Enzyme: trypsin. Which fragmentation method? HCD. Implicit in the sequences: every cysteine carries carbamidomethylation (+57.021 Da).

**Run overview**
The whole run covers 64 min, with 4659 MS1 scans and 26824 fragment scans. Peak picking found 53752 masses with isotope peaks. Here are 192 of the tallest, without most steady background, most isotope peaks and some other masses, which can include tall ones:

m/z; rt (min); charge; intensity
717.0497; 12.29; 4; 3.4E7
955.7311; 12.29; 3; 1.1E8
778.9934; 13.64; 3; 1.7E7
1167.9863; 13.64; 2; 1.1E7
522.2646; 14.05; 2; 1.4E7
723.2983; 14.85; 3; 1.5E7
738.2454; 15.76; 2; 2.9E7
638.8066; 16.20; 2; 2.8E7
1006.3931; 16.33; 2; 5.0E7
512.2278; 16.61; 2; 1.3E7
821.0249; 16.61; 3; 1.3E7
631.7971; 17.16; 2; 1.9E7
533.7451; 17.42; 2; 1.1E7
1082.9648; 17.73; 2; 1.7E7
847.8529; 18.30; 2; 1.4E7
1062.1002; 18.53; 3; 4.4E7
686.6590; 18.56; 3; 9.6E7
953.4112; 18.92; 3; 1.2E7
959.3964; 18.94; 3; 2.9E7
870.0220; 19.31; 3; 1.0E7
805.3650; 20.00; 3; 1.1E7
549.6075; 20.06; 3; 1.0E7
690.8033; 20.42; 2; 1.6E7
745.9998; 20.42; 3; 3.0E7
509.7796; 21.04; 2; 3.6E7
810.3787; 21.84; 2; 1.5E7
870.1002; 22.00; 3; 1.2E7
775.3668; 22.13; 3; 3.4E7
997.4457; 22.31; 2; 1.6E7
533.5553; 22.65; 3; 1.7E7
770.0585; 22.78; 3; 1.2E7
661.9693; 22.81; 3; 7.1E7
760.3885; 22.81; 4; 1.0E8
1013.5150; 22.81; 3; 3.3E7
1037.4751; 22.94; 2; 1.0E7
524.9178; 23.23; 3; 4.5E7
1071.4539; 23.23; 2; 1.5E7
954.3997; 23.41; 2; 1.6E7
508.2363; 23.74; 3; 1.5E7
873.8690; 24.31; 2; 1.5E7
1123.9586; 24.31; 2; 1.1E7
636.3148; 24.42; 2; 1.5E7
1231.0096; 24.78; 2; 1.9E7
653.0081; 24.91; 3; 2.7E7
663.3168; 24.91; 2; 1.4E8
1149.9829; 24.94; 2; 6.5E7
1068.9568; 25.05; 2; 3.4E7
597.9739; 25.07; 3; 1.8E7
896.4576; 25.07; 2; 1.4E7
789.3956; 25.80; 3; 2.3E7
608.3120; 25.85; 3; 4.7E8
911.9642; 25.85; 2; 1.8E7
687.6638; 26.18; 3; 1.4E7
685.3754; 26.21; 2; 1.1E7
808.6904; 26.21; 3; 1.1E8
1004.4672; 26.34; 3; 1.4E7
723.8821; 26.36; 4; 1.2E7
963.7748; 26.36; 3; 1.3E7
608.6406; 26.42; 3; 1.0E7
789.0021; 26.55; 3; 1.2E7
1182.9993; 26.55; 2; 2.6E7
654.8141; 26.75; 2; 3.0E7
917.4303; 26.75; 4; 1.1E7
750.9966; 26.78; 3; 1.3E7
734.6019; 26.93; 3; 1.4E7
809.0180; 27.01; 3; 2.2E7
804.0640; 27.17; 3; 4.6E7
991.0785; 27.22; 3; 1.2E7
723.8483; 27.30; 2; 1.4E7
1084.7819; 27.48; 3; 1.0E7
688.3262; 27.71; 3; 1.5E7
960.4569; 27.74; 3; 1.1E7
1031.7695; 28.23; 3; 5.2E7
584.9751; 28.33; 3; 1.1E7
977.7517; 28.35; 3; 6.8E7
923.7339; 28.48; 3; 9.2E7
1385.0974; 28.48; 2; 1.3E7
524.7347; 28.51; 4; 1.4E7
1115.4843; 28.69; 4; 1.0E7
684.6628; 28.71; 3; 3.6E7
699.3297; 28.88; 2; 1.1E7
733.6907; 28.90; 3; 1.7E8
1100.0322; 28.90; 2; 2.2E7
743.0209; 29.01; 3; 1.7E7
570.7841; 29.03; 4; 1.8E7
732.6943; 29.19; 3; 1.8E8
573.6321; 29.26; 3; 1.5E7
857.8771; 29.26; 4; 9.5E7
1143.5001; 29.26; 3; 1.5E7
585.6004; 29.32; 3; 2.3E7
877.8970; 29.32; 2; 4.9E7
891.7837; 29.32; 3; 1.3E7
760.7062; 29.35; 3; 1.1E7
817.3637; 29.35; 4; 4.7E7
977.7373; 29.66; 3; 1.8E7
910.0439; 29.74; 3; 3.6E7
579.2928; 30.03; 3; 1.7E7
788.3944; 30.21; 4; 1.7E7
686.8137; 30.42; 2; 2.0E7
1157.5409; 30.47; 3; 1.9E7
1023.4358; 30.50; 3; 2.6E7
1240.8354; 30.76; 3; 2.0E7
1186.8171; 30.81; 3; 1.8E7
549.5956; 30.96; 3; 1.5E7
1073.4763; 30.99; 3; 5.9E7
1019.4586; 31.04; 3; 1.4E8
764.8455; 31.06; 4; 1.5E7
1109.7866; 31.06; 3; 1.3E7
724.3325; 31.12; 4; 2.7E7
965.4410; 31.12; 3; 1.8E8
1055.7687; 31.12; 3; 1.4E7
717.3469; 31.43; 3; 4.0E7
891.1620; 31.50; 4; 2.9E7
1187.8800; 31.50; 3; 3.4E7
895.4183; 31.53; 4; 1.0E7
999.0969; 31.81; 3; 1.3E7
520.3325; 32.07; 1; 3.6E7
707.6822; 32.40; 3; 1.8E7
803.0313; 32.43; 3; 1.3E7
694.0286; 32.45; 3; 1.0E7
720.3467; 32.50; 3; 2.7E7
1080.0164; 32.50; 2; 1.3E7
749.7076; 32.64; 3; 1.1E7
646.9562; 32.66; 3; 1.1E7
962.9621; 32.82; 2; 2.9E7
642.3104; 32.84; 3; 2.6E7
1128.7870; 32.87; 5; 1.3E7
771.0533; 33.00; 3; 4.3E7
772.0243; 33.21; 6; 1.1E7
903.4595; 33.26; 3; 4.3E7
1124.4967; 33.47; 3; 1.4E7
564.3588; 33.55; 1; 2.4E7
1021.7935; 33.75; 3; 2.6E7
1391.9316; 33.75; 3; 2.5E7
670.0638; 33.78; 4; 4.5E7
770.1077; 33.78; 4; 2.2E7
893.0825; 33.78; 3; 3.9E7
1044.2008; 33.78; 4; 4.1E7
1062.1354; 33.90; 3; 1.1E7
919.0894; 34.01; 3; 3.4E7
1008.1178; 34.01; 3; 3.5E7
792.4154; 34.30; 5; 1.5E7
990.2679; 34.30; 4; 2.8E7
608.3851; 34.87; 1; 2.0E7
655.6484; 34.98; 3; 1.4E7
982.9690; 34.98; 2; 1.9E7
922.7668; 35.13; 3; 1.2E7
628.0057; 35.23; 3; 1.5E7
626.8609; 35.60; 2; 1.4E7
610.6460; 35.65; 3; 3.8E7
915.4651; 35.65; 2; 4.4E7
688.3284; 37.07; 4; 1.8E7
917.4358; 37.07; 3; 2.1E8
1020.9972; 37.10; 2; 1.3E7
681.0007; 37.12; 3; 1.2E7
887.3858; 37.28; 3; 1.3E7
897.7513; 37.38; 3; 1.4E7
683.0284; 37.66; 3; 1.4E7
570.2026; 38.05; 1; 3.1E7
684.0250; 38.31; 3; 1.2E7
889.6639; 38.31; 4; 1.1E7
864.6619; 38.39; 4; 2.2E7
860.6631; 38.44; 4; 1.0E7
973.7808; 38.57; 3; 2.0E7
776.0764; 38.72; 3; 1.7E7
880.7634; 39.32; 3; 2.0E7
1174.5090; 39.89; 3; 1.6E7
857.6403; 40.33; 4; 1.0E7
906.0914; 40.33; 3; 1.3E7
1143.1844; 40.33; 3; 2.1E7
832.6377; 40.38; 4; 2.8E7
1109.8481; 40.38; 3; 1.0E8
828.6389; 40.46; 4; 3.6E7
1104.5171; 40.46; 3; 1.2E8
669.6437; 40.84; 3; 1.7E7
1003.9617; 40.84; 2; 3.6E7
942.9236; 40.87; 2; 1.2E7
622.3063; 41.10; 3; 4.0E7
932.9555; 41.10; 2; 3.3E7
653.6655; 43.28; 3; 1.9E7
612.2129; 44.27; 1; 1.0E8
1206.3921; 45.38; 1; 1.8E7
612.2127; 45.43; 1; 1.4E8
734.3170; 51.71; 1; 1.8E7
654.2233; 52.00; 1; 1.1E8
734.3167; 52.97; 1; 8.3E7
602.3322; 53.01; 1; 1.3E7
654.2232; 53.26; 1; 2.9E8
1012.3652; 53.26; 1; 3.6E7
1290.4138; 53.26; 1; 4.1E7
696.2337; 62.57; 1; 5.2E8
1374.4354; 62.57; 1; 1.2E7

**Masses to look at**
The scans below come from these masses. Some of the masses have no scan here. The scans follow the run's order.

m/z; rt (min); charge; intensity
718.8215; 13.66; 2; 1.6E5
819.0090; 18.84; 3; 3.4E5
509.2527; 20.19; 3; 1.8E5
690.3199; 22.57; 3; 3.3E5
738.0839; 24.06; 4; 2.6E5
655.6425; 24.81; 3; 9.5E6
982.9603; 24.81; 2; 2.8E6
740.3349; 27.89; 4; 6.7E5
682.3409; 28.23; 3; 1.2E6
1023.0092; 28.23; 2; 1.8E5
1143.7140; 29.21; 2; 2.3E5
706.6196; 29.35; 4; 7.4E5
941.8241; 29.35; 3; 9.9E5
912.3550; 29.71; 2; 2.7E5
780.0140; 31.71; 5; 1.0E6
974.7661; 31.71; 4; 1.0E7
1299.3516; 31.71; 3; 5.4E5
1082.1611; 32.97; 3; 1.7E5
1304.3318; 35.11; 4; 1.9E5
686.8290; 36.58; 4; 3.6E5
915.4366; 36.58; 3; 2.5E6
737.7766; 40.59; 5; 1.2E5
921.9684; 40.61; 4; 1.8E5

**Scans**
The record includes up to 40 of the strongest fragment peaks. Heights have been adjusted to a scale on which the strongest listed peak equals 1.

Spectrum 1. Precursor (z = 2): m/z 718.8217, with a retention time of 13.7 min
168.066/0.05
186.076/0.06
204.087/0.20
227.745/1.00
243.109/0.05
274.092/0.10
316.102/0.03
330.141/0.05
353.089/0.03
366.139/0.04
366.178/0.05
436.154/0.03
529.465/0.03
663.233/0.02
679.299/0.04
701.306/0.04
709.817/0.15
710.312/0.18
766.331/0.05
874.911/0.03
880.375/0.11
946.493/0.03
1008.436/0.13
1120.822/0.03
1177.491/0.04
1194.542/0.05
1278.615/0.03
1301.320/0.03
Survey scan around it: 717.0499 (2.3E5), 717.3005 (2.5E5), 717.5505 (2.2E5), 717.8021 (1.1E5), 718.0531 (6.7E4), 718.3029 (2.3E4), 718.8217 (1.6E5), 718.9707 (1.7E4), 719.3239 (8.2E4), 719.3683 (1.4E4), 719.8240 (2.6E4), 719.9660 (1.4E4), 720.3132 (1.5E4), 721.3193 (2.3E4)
Likeliest peptide: QNSVQNSGGSESSR
Estimated confidence: 90%
Marked peaks: 710.312 (precursor-NH3++), 709.817 (precursor-H2O++), 1008.436 (y10), 880.375 (y9), 1194.542 (y12), 243.109 (b2), 766.331 (y8), 330.141 (b3), 679.299 (y7)

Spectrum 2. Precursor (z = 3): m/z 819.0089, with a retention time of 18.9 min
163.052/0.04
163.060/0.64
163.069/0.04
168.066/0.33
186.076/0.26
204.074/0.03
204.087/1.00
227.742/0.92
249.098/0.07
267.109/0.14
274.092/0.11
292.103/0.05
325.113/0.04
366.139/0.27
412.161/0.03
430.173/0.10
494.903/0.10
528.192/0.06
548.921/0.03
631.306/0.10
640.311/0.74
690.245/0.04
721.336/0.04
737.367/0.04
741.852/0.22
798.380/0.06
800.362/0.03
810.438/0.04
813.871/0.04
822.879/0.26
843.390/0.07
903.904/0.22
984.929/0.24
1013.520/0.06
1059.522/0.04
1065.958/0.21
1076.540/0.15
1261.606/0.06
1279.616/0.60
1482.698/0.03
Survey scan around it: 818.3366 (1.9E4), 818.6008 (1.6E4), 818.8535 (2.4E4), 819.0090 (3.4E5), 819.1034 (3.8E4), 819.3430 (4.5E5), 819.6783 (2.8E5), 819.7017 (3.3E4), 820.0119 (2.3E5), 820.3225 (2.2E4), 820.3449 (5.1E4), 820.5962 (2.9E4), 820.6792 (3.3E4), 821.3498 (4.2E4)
Likeliest peptide: EHYLSSVNK with an N-glycan of about 1378 Da, composition not settled
Estimated confidence: 90%
Marked peaks: 204.087 (HexNAc oxonium), 640.311 (Y1++), 1279.616 (Y1), 168.066 (HexNAc-2H2O oxonium), 366.139 (HexHexNAc oxonium), 186.076 (HexNAc-H2O oxonium), 822.879 (Y3++), 984.929 (Y5++), 741.852 (Y2++), 903.904 (Y4++), 1076.540 (Y0), 267.109 (b2), 494.903 (Y2+++), 430.173 (b3), 249.098 (b2-H2O), 528.192 (Hex2HexNAc oxonium), 798.380 (b7-H2O), 810.438 (y7), 1482.698 (Y2), 412.161 (b3-H2O), 548.921 (Y3+++)

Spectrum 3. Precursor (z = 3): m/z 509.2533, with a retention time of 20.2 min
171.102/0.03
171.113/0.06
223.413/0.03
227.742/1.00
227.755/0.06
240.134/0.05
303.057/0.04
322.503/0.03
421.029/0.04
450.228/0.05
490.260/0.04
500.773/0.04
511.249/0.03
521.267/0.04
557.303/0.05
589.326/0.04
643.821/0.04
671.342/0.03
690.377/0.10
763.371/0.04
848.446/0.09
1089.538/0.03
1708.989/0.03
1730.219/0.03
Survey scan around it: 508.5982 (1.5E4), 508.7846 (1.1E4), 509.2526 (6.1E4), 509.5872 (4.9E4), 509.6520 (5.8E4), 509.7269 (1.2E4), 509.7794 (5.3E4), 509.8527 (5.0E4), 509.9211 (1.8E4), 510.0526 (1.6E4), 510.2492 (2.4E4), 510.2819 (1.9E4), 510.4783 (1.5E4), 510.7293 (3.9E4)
Likeliest peptide: TSTSVTSVNQASTSR
Estimated confidence: 60%
Marked peaks: 450.228 (y4), 521.267 (y5), 763.371 (b8)

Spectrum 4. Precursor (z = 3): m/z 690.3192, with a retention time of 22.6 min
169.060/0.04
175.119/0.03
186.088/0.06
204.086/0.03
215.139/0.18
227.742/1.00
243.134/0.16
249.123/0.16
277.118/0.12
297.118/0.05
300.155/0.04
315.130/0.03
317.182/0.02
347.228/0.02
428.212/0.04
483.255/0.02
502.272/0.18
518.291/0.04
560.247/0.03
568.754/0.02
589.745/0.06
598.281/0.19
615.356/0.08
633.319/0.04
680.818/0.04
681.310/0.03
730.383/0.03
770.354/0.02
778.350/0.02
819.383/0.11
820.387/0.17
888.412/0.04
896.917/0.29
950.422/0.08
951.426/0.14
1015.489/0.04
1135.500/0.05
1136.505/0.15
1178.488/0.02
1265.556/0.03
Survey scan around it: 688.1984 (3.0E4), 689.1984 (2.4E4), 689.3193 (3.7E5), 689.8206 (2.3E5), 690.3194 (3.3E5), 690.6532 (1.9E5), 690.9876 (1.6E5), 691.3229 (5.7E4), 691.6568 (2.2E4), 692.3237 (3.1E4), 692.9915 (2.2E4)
Likeliest peptide: FEPGTHEQQGGGNDIGGVNR
Estimated confidence: 90%
Marked peaks: 896.917 (y18++), 598.281 (y18+++), 502.272 (y5), 249.123 (a2), 277.118 (b2), 615.356 (y6), 1015.489 (y11), 888.412 (y18-NH3++), 730.383 (y7), 175.119 (y1)
Likely also present: LEGQMGEDGNSIK [z=2] - 243.134 (b2), 300.155 (b3), 347.228 (y3), 428.212 (b4), 518.291 (y5), 633.319 (y6), 819.383 (y8), 950.422 (y9), 1135.500 (y11)

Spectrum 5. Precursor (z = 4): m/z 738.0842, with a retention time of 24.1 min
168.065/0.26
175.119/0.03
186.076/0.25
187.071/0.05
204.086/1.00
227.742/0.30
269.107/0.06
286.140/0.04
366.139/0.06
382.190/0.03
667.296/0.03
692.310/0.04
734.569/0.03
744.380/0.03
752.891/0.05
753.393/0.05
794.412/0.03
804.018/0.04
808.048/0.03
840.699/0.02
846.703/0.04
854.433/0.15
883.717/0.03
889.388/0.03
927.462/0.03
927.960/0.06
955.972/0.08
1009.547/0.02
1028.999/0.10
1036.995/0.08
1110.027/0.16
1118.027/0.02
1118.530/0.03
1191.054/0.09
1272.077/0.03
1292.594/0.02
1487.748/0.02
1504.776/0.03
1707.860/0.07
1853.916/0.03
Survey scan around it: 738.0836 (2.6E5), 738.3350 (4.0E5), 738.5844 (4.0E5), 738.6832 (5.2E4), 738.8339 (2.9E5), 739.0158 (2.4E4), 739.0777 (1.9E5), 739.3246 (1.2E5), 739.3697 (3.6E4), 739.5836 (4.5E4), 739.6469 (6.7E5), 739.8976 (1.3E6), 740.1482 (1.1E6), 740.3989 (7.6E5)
Likeliest peptide: MHLN(HexNAc4Hex3Fuc1)GSNVQVLHR
Estimated confidence: 90%
Marked peaks: 204.086 (HexNAc oxonium), 168.065 (HexNAc-2H2O oxonium), 186.076 (HexNAc-H2O oxonium), 854.433 (Y1++), 1028.999 (Y2+Fuc++), 1036.995 (Y3++), 955.972 (Y2++), 1707.860 (Y1), 366.139 (HexHexNAc oxonium), 269.107 (b2), 927.960 (Y1+Fuc++ iso1), 753.393 (Y0++ iso1), 752.891 (Y0++), 927.462 (Y1+Fuc++), 1118.530 (Y4++ iso1), 1504.776 (Y0), 175.119 (y1), 382.190 (b3), 1853.916 (Y1+Fuc), 1009.547 (y9), 1118.027 (Y4++)

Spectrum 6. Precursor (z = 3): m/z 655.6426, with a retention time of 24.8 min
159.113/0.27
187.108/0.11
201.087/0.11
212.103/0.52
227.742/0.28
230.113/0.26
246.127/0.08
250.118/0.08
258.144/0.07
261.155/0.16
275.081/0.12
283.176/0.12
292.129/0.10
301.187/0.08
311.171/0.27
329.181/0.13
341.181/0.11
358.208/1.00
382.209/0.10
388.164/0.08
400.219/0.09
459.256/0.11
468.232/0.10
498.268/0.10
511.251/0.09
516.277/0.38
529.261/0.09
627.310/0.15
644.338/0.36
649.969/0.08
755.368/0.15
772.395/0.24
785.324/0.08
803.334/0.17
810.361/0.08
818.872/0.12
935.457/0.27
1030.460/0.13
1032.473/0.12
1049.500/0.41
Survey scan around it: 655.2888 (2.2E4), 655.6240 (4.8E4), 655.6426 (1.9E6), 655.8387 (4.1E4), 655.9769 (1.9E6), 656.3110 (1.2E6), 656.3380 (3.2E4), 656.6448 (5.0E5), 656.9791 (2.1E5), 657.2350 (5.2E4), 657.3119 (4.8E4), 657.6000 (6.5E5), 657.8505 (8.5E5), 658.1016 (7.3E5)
Likeliest peptide: AASVAENCINYQQGTPNK
Estimated confidence: 99%
Marked peaks: 358.208 (y3), 212.103 (b3-H2O), 1049.500 (y9), 516.277 (y5), 644.338 (y6), 935.457 (y8), 311.171 (b4-H2O), 159.113 (int SV-CO), 230.113 (b3), 772.395 (y7), 803.334 (b8), 261.155 (y2), 755.368 (y7-NH3), 627.310 (y6-NH3), 1030.460 (b10), 329.181 (b4), 275.081 (int NC), 1032.473 (y9-NH3), 818.872 (y14++), 201.087 (int AE), 187.108 (int SV), 341.181 (y3-NH3), 459.256 (y4), 468.232 (y8++), 498.268 (y5-H2O), 292.129 (int YQ), 382.209 (b5-H2O), 400.219 (b5), 529.261 (b6), 511.251 (b6-H2O), 301.187 (a4), 785.324 (b8-H2O), 810.361 (y14-NH3++), 388.164 (int NCI), 649.969 (precursor-NH3+++), 258.144 (int ASV)

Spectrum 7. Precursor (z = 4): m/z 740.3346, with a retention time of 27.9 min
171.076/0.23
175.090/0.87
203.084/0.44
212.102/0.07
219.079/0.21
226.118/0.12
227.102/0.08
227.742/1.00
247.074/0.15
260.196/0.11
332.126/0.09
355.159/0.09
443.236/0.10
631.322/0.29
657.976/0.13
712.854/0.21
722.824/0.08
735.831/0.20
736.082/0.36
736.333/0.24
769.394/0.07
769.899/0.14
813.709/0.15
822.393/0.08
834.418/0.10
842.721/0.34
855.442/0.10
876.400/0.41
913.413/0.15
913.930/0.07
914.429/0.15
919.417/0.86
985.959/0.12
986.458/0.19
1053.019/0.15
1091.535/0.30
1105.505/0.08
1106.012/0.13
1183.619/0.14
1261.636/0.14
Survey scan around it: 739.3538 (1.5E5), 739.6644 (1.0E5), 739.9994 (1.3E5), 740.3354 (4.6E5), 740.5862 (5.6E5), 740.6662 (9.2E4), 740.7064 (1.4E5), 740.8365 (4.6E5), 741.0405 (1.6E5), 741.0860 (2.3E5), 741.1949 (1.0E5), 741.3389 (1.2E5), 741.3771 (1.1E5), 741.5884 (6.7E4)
Likeliest peptide: AMETSTQSSGDHQEQHISVQEMQELK
Estimated confidence: 90%
Marked peaks: 175.090 (a2), 919.417 (y24+++), 203.084 (b2), 876.400 (y23+++), 736.082 (precursor-NH3++++), 842.721 (y22+++), 1091.535 (y9), 736.333 (precursor-NH3++++ iso1), 735.831 (precursor-H2O++++), 813.709 (y21+++), 1106.012 (y19++ iso1), 260.196 (y2), 332.126 (b3), 1105.505 (y19++)

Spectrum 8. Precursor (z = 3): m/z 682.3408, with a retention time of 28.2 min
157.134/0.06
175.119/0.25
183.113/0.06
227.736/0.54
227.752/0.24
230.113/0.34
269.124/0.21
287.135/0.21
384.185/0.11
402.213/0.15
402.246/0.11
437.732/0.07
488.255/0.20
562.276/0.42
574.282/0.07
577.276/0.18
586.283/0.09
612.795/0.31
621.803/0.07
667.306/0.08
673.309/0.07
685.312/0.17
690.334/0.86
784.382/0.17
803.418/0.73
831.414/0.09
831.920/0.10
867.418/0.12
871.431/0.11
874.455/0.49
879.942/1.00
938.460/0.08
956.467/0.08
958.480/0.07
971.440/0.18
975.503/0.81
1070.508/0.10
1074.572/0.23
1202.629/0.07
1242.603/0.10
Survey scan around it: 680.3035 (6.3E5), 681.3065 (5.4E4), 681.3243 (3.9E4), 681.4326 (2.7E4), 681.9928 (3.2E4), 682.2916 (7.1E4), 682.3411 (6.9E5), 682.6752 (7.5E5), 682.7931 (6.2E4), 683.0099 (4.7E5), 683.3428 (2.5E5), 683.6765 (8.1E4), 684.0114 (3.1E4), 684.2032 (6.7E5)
Likeliest peptide: ASQPPSSSTQVTAIQCNIR
Estimated confidence: 99%
Marked peaks: 879.942 (y16++), 690.334 (y5), 975.503 (y8), 803.418 (y6), 874.455 (y7), 562.276 (y4), 230.113 (int TQ), 175.119 (y1), 1074.572 (y9), 287.135 (b3), 269.124 (b3-H2O), 488.255 (y8++), 971.440 (b10), 402.213 (y6++), 871.431 (y16-NH3++), 402.246 (y3), 384.185 (b4), 1070.508 (b11), 831.920 (y15++ iso1), 1242.603 (b13), 831.414 (y15++), 437.732 (y7++), 673.309 (y5-NH3), 1202.629 (y10), 958.480 (y8-NH3)

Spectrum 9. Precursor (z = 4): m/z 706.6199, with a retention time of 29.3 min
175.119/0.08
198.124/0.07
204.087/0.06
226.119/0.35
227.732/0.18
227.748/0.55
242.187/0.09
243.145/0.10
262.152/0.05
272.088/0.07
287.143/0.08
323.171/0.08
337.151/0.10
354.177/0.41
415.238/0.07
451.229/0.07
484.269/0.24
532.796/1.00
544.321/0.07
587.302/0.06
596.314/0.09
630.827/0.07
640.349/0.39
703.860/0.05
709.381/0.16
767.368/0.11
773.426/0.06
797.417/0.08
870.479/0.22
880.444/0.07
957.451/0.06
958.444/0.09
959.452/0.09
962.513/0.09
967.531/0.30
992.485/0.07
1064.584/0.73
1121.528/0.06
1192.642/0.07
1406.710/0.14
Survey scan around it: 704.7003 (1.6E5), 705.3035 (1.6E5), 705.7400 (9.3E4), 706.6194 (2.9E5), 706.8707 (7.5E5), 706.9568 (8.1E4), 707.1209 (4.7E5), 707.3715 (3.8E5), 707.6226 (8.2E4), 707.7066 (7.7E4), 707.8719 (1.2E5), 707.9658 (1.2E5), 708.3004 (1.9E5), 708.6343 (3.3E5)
Likeliest peptide: (ac)-MLKPQPPQQTSQPQQPPPTQQAVAR
Estimated confidence: 99%
Marked peaks: 532.796 (y10++), 1064.584 (y10), 354.177 (int PQQ), 640.349 (b5), 226.119 (int PQ), 967.531 (y9), 484.269 (y9++), 870.479 (y8), 709.381 (y13++), 1406.710 (b12), 962.513 (b8), 596.314 (b10++), 242.187 (int LK), 175.119 (y1), 323.171 (int PQP), 287.143 (b2), 880.444 (b15++), 1192.642 (y11), 544.321 (y5), 451.229 (int QPPQ), 415.238 (b3), 198.124 (int PQ-CO), 630.827 (b11-H2O++), 587.302 (b10-H2O++), 773.426 (y7), 703.860 (b12++)

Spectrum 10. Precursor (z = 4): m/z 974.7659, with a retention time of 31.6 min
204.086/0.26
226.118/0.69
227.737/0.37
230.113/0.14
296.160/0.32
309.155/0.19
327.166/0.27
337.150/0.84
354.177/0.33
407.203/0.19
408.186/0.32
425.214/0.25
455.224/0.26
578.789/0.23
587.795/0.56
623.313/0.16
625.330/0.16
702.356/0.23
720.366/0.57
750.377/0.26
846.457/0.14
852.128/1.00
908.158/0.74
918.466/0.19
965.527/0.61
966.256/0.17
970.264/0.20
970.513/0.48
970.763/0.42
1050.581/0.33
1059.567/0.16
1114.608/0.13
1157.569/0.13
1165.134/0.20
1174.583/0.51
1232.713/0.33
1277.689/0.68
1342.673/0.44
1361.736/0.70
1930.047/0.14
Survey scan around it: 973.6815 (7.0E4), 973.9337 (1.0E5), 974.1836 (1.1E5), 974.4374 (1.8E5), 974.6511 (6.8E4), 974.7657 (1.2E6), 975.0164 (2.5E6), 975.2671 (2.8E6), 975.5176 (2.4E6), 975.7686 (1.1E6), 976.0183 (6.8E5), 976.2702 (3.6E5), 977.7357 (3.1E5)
Likeliest peptide: QPQAPPTPQQTPAPQTQGLPTQAQATPQHQQQLLLK
Estimated confidence: 90%
Marked peaks: 852.128 (y23+++), 337.150 (b3-NH3), 908.158 (y25+++), 1361.736 (y25++), 226.118 (b2), 1277.689 (y23++), 965.527 (y17++), 720.366 (b7), 1174.583 (b11), 970.513 (precursor-NH3++++), 1342.673 (b13), 970.763 (precursor-NH3++++ iso1), 354.177 (b3), 1232.713 (y10), 1050.581 (y19++), 296.160 (int PPT), 408.186 (b4-NH3), 327.166 (int TPQ), 455.224 (int TPQQ), 425.214 (b4), 702.356 (b7-H2O), 1165.134 (y21++), 970.264 (precursor-H2O++++), 309.155 (int TPQ-H2O), 407.203 (b4-H2O), 625.330 (int PQTQGL), 1059.567 (y29+++), 623.313 (int PQQTPA), 230.113 (int QT), 1930.047 (y17), 1114.608 (y20++)

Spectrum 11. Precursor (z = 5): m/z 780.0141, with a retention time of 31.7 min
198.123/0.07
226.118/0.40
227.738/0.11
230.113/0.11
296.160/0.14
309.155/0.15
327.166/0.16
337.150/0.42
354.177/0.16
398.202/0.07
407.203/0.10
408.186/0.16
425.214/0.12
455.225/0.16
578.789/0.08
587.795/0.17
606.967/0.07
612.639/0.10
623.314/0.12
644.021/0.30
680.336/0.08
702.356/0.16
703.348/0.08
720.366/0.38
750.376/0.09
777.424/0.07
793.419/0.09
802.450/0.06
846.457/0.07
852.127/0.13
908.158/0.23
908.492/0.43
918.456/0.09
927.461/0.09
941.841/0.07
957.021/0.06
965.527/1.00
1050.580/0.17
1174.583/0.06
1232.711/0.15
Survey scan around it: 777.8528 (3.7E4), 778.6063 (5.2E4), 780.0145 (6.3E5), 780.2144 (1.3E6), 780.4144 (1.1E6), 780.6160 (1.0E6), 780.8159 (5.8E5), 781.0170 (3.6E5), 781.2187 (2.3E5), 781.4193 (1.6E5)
Same neutral mass as scan 10, in a different charge state and at about the same time. Shared peaks include scan 10's b4, b7, b11, y10, y17++, y19++, y23+++ and y25+++.
Likeliest peptide: QPQAPPTPQQTPAPQTQGLPTQAQATPQHQQQLLLK
Estimated confidence: 90%
Marked peaks: 965.527 (y17++), 908.492 (y16-NH3++), 337.150 (b3-NH3), 226.118 (b2), 720.366 (b7), 644.021 (y17+++), 908.158 (y25+++), 1050.580 (y19++), 327.166 (int TPQ), 702.356 (b7-H2O), 354.177 (b3), 455.225 (int TPQQ), 408.186 (b4-NH3), 1232.711 (y10), 309.155 (int TPQ-H2O), 296.160 (int PPT), 852.127 (y23+++), 425.214 (b4), 623.314 (int PQQTPA), 230.113 (int QT), 407.203 (b4-H2O), 927.461 (b9-H2O), 941.841 (y26+++), 198.123 (a2), 398.202 (int QTPA), 1174.583 (b11), 802.450 (y14++), 957.021 (y17-NH3++)

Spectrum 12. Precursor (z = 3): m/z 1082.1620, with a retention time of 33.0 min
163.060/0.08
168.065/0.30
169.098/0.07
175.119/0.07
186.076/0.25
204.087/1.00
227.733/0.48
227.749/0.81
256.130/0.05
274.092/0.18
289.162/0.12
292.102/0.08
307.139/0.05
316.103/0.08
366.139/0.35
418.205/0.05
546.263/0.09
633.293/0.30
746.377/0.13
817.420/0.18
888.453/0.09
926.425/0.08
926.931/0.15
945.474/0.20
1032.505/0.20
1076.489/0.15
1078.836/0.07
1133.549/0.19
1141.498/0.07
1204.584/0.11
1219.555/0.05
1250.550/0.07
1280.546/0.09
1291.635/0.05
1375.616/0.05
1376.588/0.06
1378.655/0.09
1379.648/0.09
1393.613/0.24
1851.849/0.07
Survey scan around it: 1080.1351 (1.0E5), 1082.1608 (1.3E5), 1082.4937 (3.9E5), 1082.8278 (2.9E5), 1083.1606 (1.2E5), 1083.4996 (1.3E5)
Likeliest peptide: QSGVANEGTDTGYLPASSMSSATSGAALSQEGGR
Estimated confidence: 90%
Marked peaks: 633.293 (y6), 1393.613 (b14), 945.474 (y10), 1032.505 (y11), 1133.549 (y12), 817.420 (y8), 1076.489 (precursor-NH3+++), 926.931 (y20++ iso1), 746.377 (y7), 289.162 (y3), 1204.584 (y13), 888.453 (y9), 1379.648 (y15 iso1), 1280.546 (b13), 1378.655 (y15), 546.263 (y5), 926.425 (y20++), 1851.849 (y20), 175.119 (y1), 1376.588 (b14-NH3), 418.205 (y4), 256.130 (int PAS), 1375.616 (b14-H2O), 1291.635 (y14)

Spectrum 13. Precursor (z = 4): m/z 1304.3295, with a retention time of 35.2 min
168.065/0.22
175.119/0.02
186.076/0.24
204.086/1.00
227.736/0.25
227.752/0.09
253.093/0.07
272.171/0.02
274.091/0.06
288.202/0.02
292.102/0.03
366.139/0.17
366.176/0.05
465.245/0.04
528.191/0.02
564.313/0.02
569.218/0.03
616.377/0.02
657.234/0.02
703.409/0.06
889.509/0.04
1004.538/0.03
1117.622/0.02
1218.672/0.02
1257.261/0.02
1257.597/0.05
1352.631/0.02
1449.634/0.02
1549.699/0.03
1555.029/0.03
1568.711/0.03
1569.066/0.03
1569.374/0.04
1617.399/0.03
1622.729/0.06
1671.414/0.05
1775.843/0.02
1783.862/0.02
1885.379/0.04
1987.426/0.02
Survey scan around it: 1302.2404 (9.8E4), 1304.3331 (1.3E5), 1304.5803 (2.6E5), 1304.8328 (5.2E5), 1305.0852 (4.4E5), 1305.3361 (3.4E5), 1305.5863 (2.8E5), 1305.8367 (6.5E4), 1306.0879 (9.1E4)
Likeliest peptide: DHLVVSDVKDEDGGTYTCAANTTLDSVSASAVLR plus an N-glycan near 1648 Da; its composition is open
Estimated confidence: 90%
Marked peaks: 204.086 (HexNAc oxonium), 186.076 (HexNAc-H2O oxonium), 168.065 (HexNAc-2H2O oxonium), 366.139 (HexHexNAc oxonium), 253.093 (b2), 703.409 (y7), 366.176 (b3), 1257.597 (Y1+++ iso1), 1885.379 (Y1++), 889.509 (y9), 465.245 (b4), 1004.538 (y10), 1549.699 (b15-H2O), 175.119 (y1), 1117.622 (y11), 528.191 (Hex2HexNAc oxonium), 1783.862 (Y0++), 1257.261 (Y1+++), 1218.672 (y12), 288.202 (y2), 1352.631 (b12), 564.313 (b5), 616.377 (y6)

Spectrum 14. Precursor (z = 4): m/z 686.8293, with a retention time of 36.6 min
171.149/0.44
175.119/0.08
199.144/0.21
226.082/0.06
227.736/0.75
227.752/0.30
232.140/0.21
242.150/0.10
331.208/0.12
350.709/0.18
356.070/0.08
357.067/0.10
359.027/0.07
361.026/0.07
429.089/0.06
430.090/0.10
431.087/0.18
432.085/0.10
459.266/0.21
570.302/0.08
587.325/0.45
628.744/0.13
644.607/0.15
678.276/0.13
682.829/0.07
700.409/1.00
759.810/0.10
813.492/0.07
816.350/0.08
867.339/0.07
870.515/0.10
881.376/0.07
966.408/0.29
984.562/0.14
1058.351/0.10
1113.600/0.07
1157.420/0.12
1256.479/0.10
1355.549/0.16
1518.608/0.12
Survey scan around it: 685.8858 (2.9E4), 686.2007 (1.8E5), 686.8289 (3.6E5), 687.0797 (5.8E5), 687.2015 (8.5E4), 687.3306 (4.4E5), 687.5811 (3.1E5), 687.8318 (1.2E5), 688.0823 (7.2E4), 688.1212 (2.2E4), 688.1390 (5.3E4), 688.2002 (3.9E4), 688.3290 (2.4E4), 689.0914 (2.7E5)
Likeliest peptide: VVNDDCTHEADVYIENGIIQQVGR
Estimated confidence: 99%
Marked peaks: 700.409 (y6), 587.325 (y5), 171.149 (a2), 966.408 (b17++), 232.140 (y2), 459.266 (y4), 199.144 (b2), 350.709 (y6++), 1355.549 (b12), 984.562 (y9), 628.744 (b11++), 678.276 (b12++), 331.208 (y3), 1518.608 (b13), 1256.479 (b11), 759.810 (b13++), 870.515 (y8), 242.150 (int IQ), 175.119 (y1), 570.302 (y5-NH3), 816.350 (b14++), 1113.600 (y10), 813.492 (y7)

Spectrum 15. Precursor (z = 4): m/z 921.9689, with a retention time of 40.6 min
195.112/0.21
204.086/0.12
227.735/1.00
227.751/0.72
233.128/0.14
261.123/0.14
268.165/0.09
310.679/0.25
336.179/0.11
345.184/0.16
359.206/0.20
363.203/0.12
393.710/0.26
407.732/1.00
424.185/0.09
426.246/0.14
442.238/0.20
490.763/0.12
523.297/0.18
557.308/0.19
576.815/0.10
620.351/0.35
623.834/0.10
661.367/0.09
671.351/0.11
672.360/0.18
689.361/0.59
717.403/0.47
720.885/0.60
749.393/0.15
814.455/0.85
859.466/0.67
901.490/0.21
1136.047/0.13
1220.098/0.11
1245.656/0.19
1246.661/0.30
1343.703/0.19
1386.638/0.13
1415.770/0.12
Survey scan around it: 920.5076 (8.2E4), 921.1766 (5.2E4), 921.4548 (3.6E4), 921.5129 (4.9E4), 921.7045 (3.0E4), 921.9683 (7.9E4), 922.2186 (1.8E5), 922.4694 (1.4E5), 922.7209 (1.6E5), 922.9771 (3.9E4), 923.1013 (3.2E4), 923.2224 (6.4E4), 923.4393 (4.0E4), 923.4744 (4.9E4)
Likeliest peptide: GIPPPPQTAPPPPPAPYYFDSGPPPTFSPPPPPPGR
Estimated confidence: 90%
Marked peaks: 407.732 (y8++), 814.455 (y8), 859.466 (b9), 720.885 (y14++), 717.403 (y7), 620.351 (y6), 1246.661 (y12), 310.679 (y6++), 195.112 (int PP), 901.490 (y9), 359.206 (y7++), 442.238 (y9-H2O++), 1343.703 (y13), 557.308 (int PPPPPA), 672.360 (y13++), 523.297 (y5), 749.393 (y15++), 233.128 (int PY-CO), 261.123 (int PY), 426.246 (y4), 1415.770 (b15), 363.203 (int APPP), 623.834 (y12++), 268.165 (b3), 424.185 (int PYY)

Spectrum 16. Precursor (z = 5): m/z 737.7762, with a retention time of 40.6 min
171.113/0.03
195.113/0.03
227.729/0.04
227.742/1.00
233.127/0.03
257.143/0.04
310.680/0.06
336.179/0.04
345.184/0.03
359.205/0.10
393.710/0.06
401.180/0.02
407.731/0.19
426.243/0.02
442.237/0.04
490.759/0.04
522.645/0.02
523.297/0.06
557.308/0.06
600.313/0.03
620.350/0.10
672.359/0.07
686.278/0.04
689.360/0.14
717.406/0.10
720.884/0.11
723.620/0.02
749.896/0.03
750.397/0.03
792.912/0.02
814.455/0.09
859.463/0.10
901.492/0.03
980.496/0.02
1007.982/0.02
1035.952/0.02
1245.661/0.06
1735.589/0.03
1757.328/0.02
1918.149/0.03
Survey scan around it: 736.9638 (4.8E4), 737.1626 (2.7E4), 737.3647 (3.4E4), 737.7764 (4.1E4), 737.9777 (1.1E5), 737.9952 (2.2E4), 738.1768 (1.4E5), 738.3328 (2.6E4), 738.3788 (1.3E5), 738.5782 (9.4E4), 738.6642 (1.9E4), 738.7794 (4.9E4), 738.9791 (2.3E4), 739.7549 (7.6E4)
Same neutral mass as scan 15, in a different charge state and at about the same time. Shared peaks include scan 15's y6++, y7, y7++, y8, y8++, y9, y13++ and y14++.
Likeliest peptide: GIPPPPQTAPPPPPAPYYFDSGPPPTFSPPPPPPGR
Estimated confidence: 90%
Marked peaks: 407.731 (y8++), 720.884 (y14++), 717.406 (y7), 359.205 (y7++), 620.350 (y6), 859.463 (b9), 814.455 (y8), 672.359 (y13++), 523.297 (y5), 310.680 (y6++), 557.308 (int PPPPPA), 442.237 (y9-H2O++), 686.278 (int PYYFD), 901.492 (y9), 171.113 (b2), 426.243 (y4), 792.912 (y16++)

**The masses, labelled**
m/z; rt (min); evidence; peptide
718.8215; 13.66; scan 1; QNSVQNSGGSESSR
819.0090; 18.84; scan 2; EHYLSSVNK plus an N-glycan near 1378 Da; its composition is open
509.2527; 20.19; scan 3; TSTSVTSVNQASTSR (uncertain)
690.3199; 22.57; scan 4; FEPGTHEQQGGGNDIGGVNR
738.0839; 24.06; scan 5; MHLN(HexNAc4Hex3Fuc1)GSNVQVLHR
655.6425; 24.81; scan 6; AASVAENCINYQQGTPNK
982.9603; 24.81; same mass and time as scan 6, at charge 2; AASVAENCINYQQGTPNK
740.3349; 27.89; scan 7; AMETSTQSSGDHQEQHISVQEMQELK
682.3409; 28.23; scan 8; ASQPPSSSTQVTAIQCNIR
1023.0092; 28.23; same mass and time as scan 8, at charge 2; ASQPPSSSTQVTAIQCNIR
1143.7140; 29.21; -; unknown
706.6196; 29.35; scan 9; (ac)-MLKPQPPQQTSQPQQPPPTQQAVAR
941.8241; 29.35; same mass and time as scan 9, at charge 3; (ac)-MLKPQPPQQTSQPQQPPPTQQAVAR
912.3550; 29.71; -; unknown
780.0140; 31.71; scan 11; QPQAPPTPQQTPAPQTQGLPTQAQATPQHQQQLLLK
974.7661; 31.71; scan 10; QPQAPPTPQQTPAPQTQGLPTQAQATPQHQQQLLLK
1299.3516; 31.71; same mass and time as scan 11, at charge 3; QPQAPPTPQQTPAPQTQGLPTQAQATPQHQQQLLLK
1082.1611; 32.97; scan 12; QSGVANEGTDTGYLPASSMSSATSGAALSQEGGR
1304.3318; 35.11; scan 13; DHLVVSDVKDEDGGTYTCAANTTLDSVSASAVLR carrying about 1648 Da of N-glycan of unsettled composition
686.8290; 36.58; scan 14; VVNDDCTHEADVYIENGIIQQVGR
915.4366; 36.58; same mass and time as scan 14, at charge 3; VVNDDCTHEADVYIENGIIQQVGR
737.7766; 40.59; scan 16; GIPPPPQTAPPPPPAPYYFDSGPPPTFSPPPPPPGR
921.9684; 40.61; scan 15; GIPPPPQTAPPPPPAPYYFDSGPPPTFSPPPPPPGR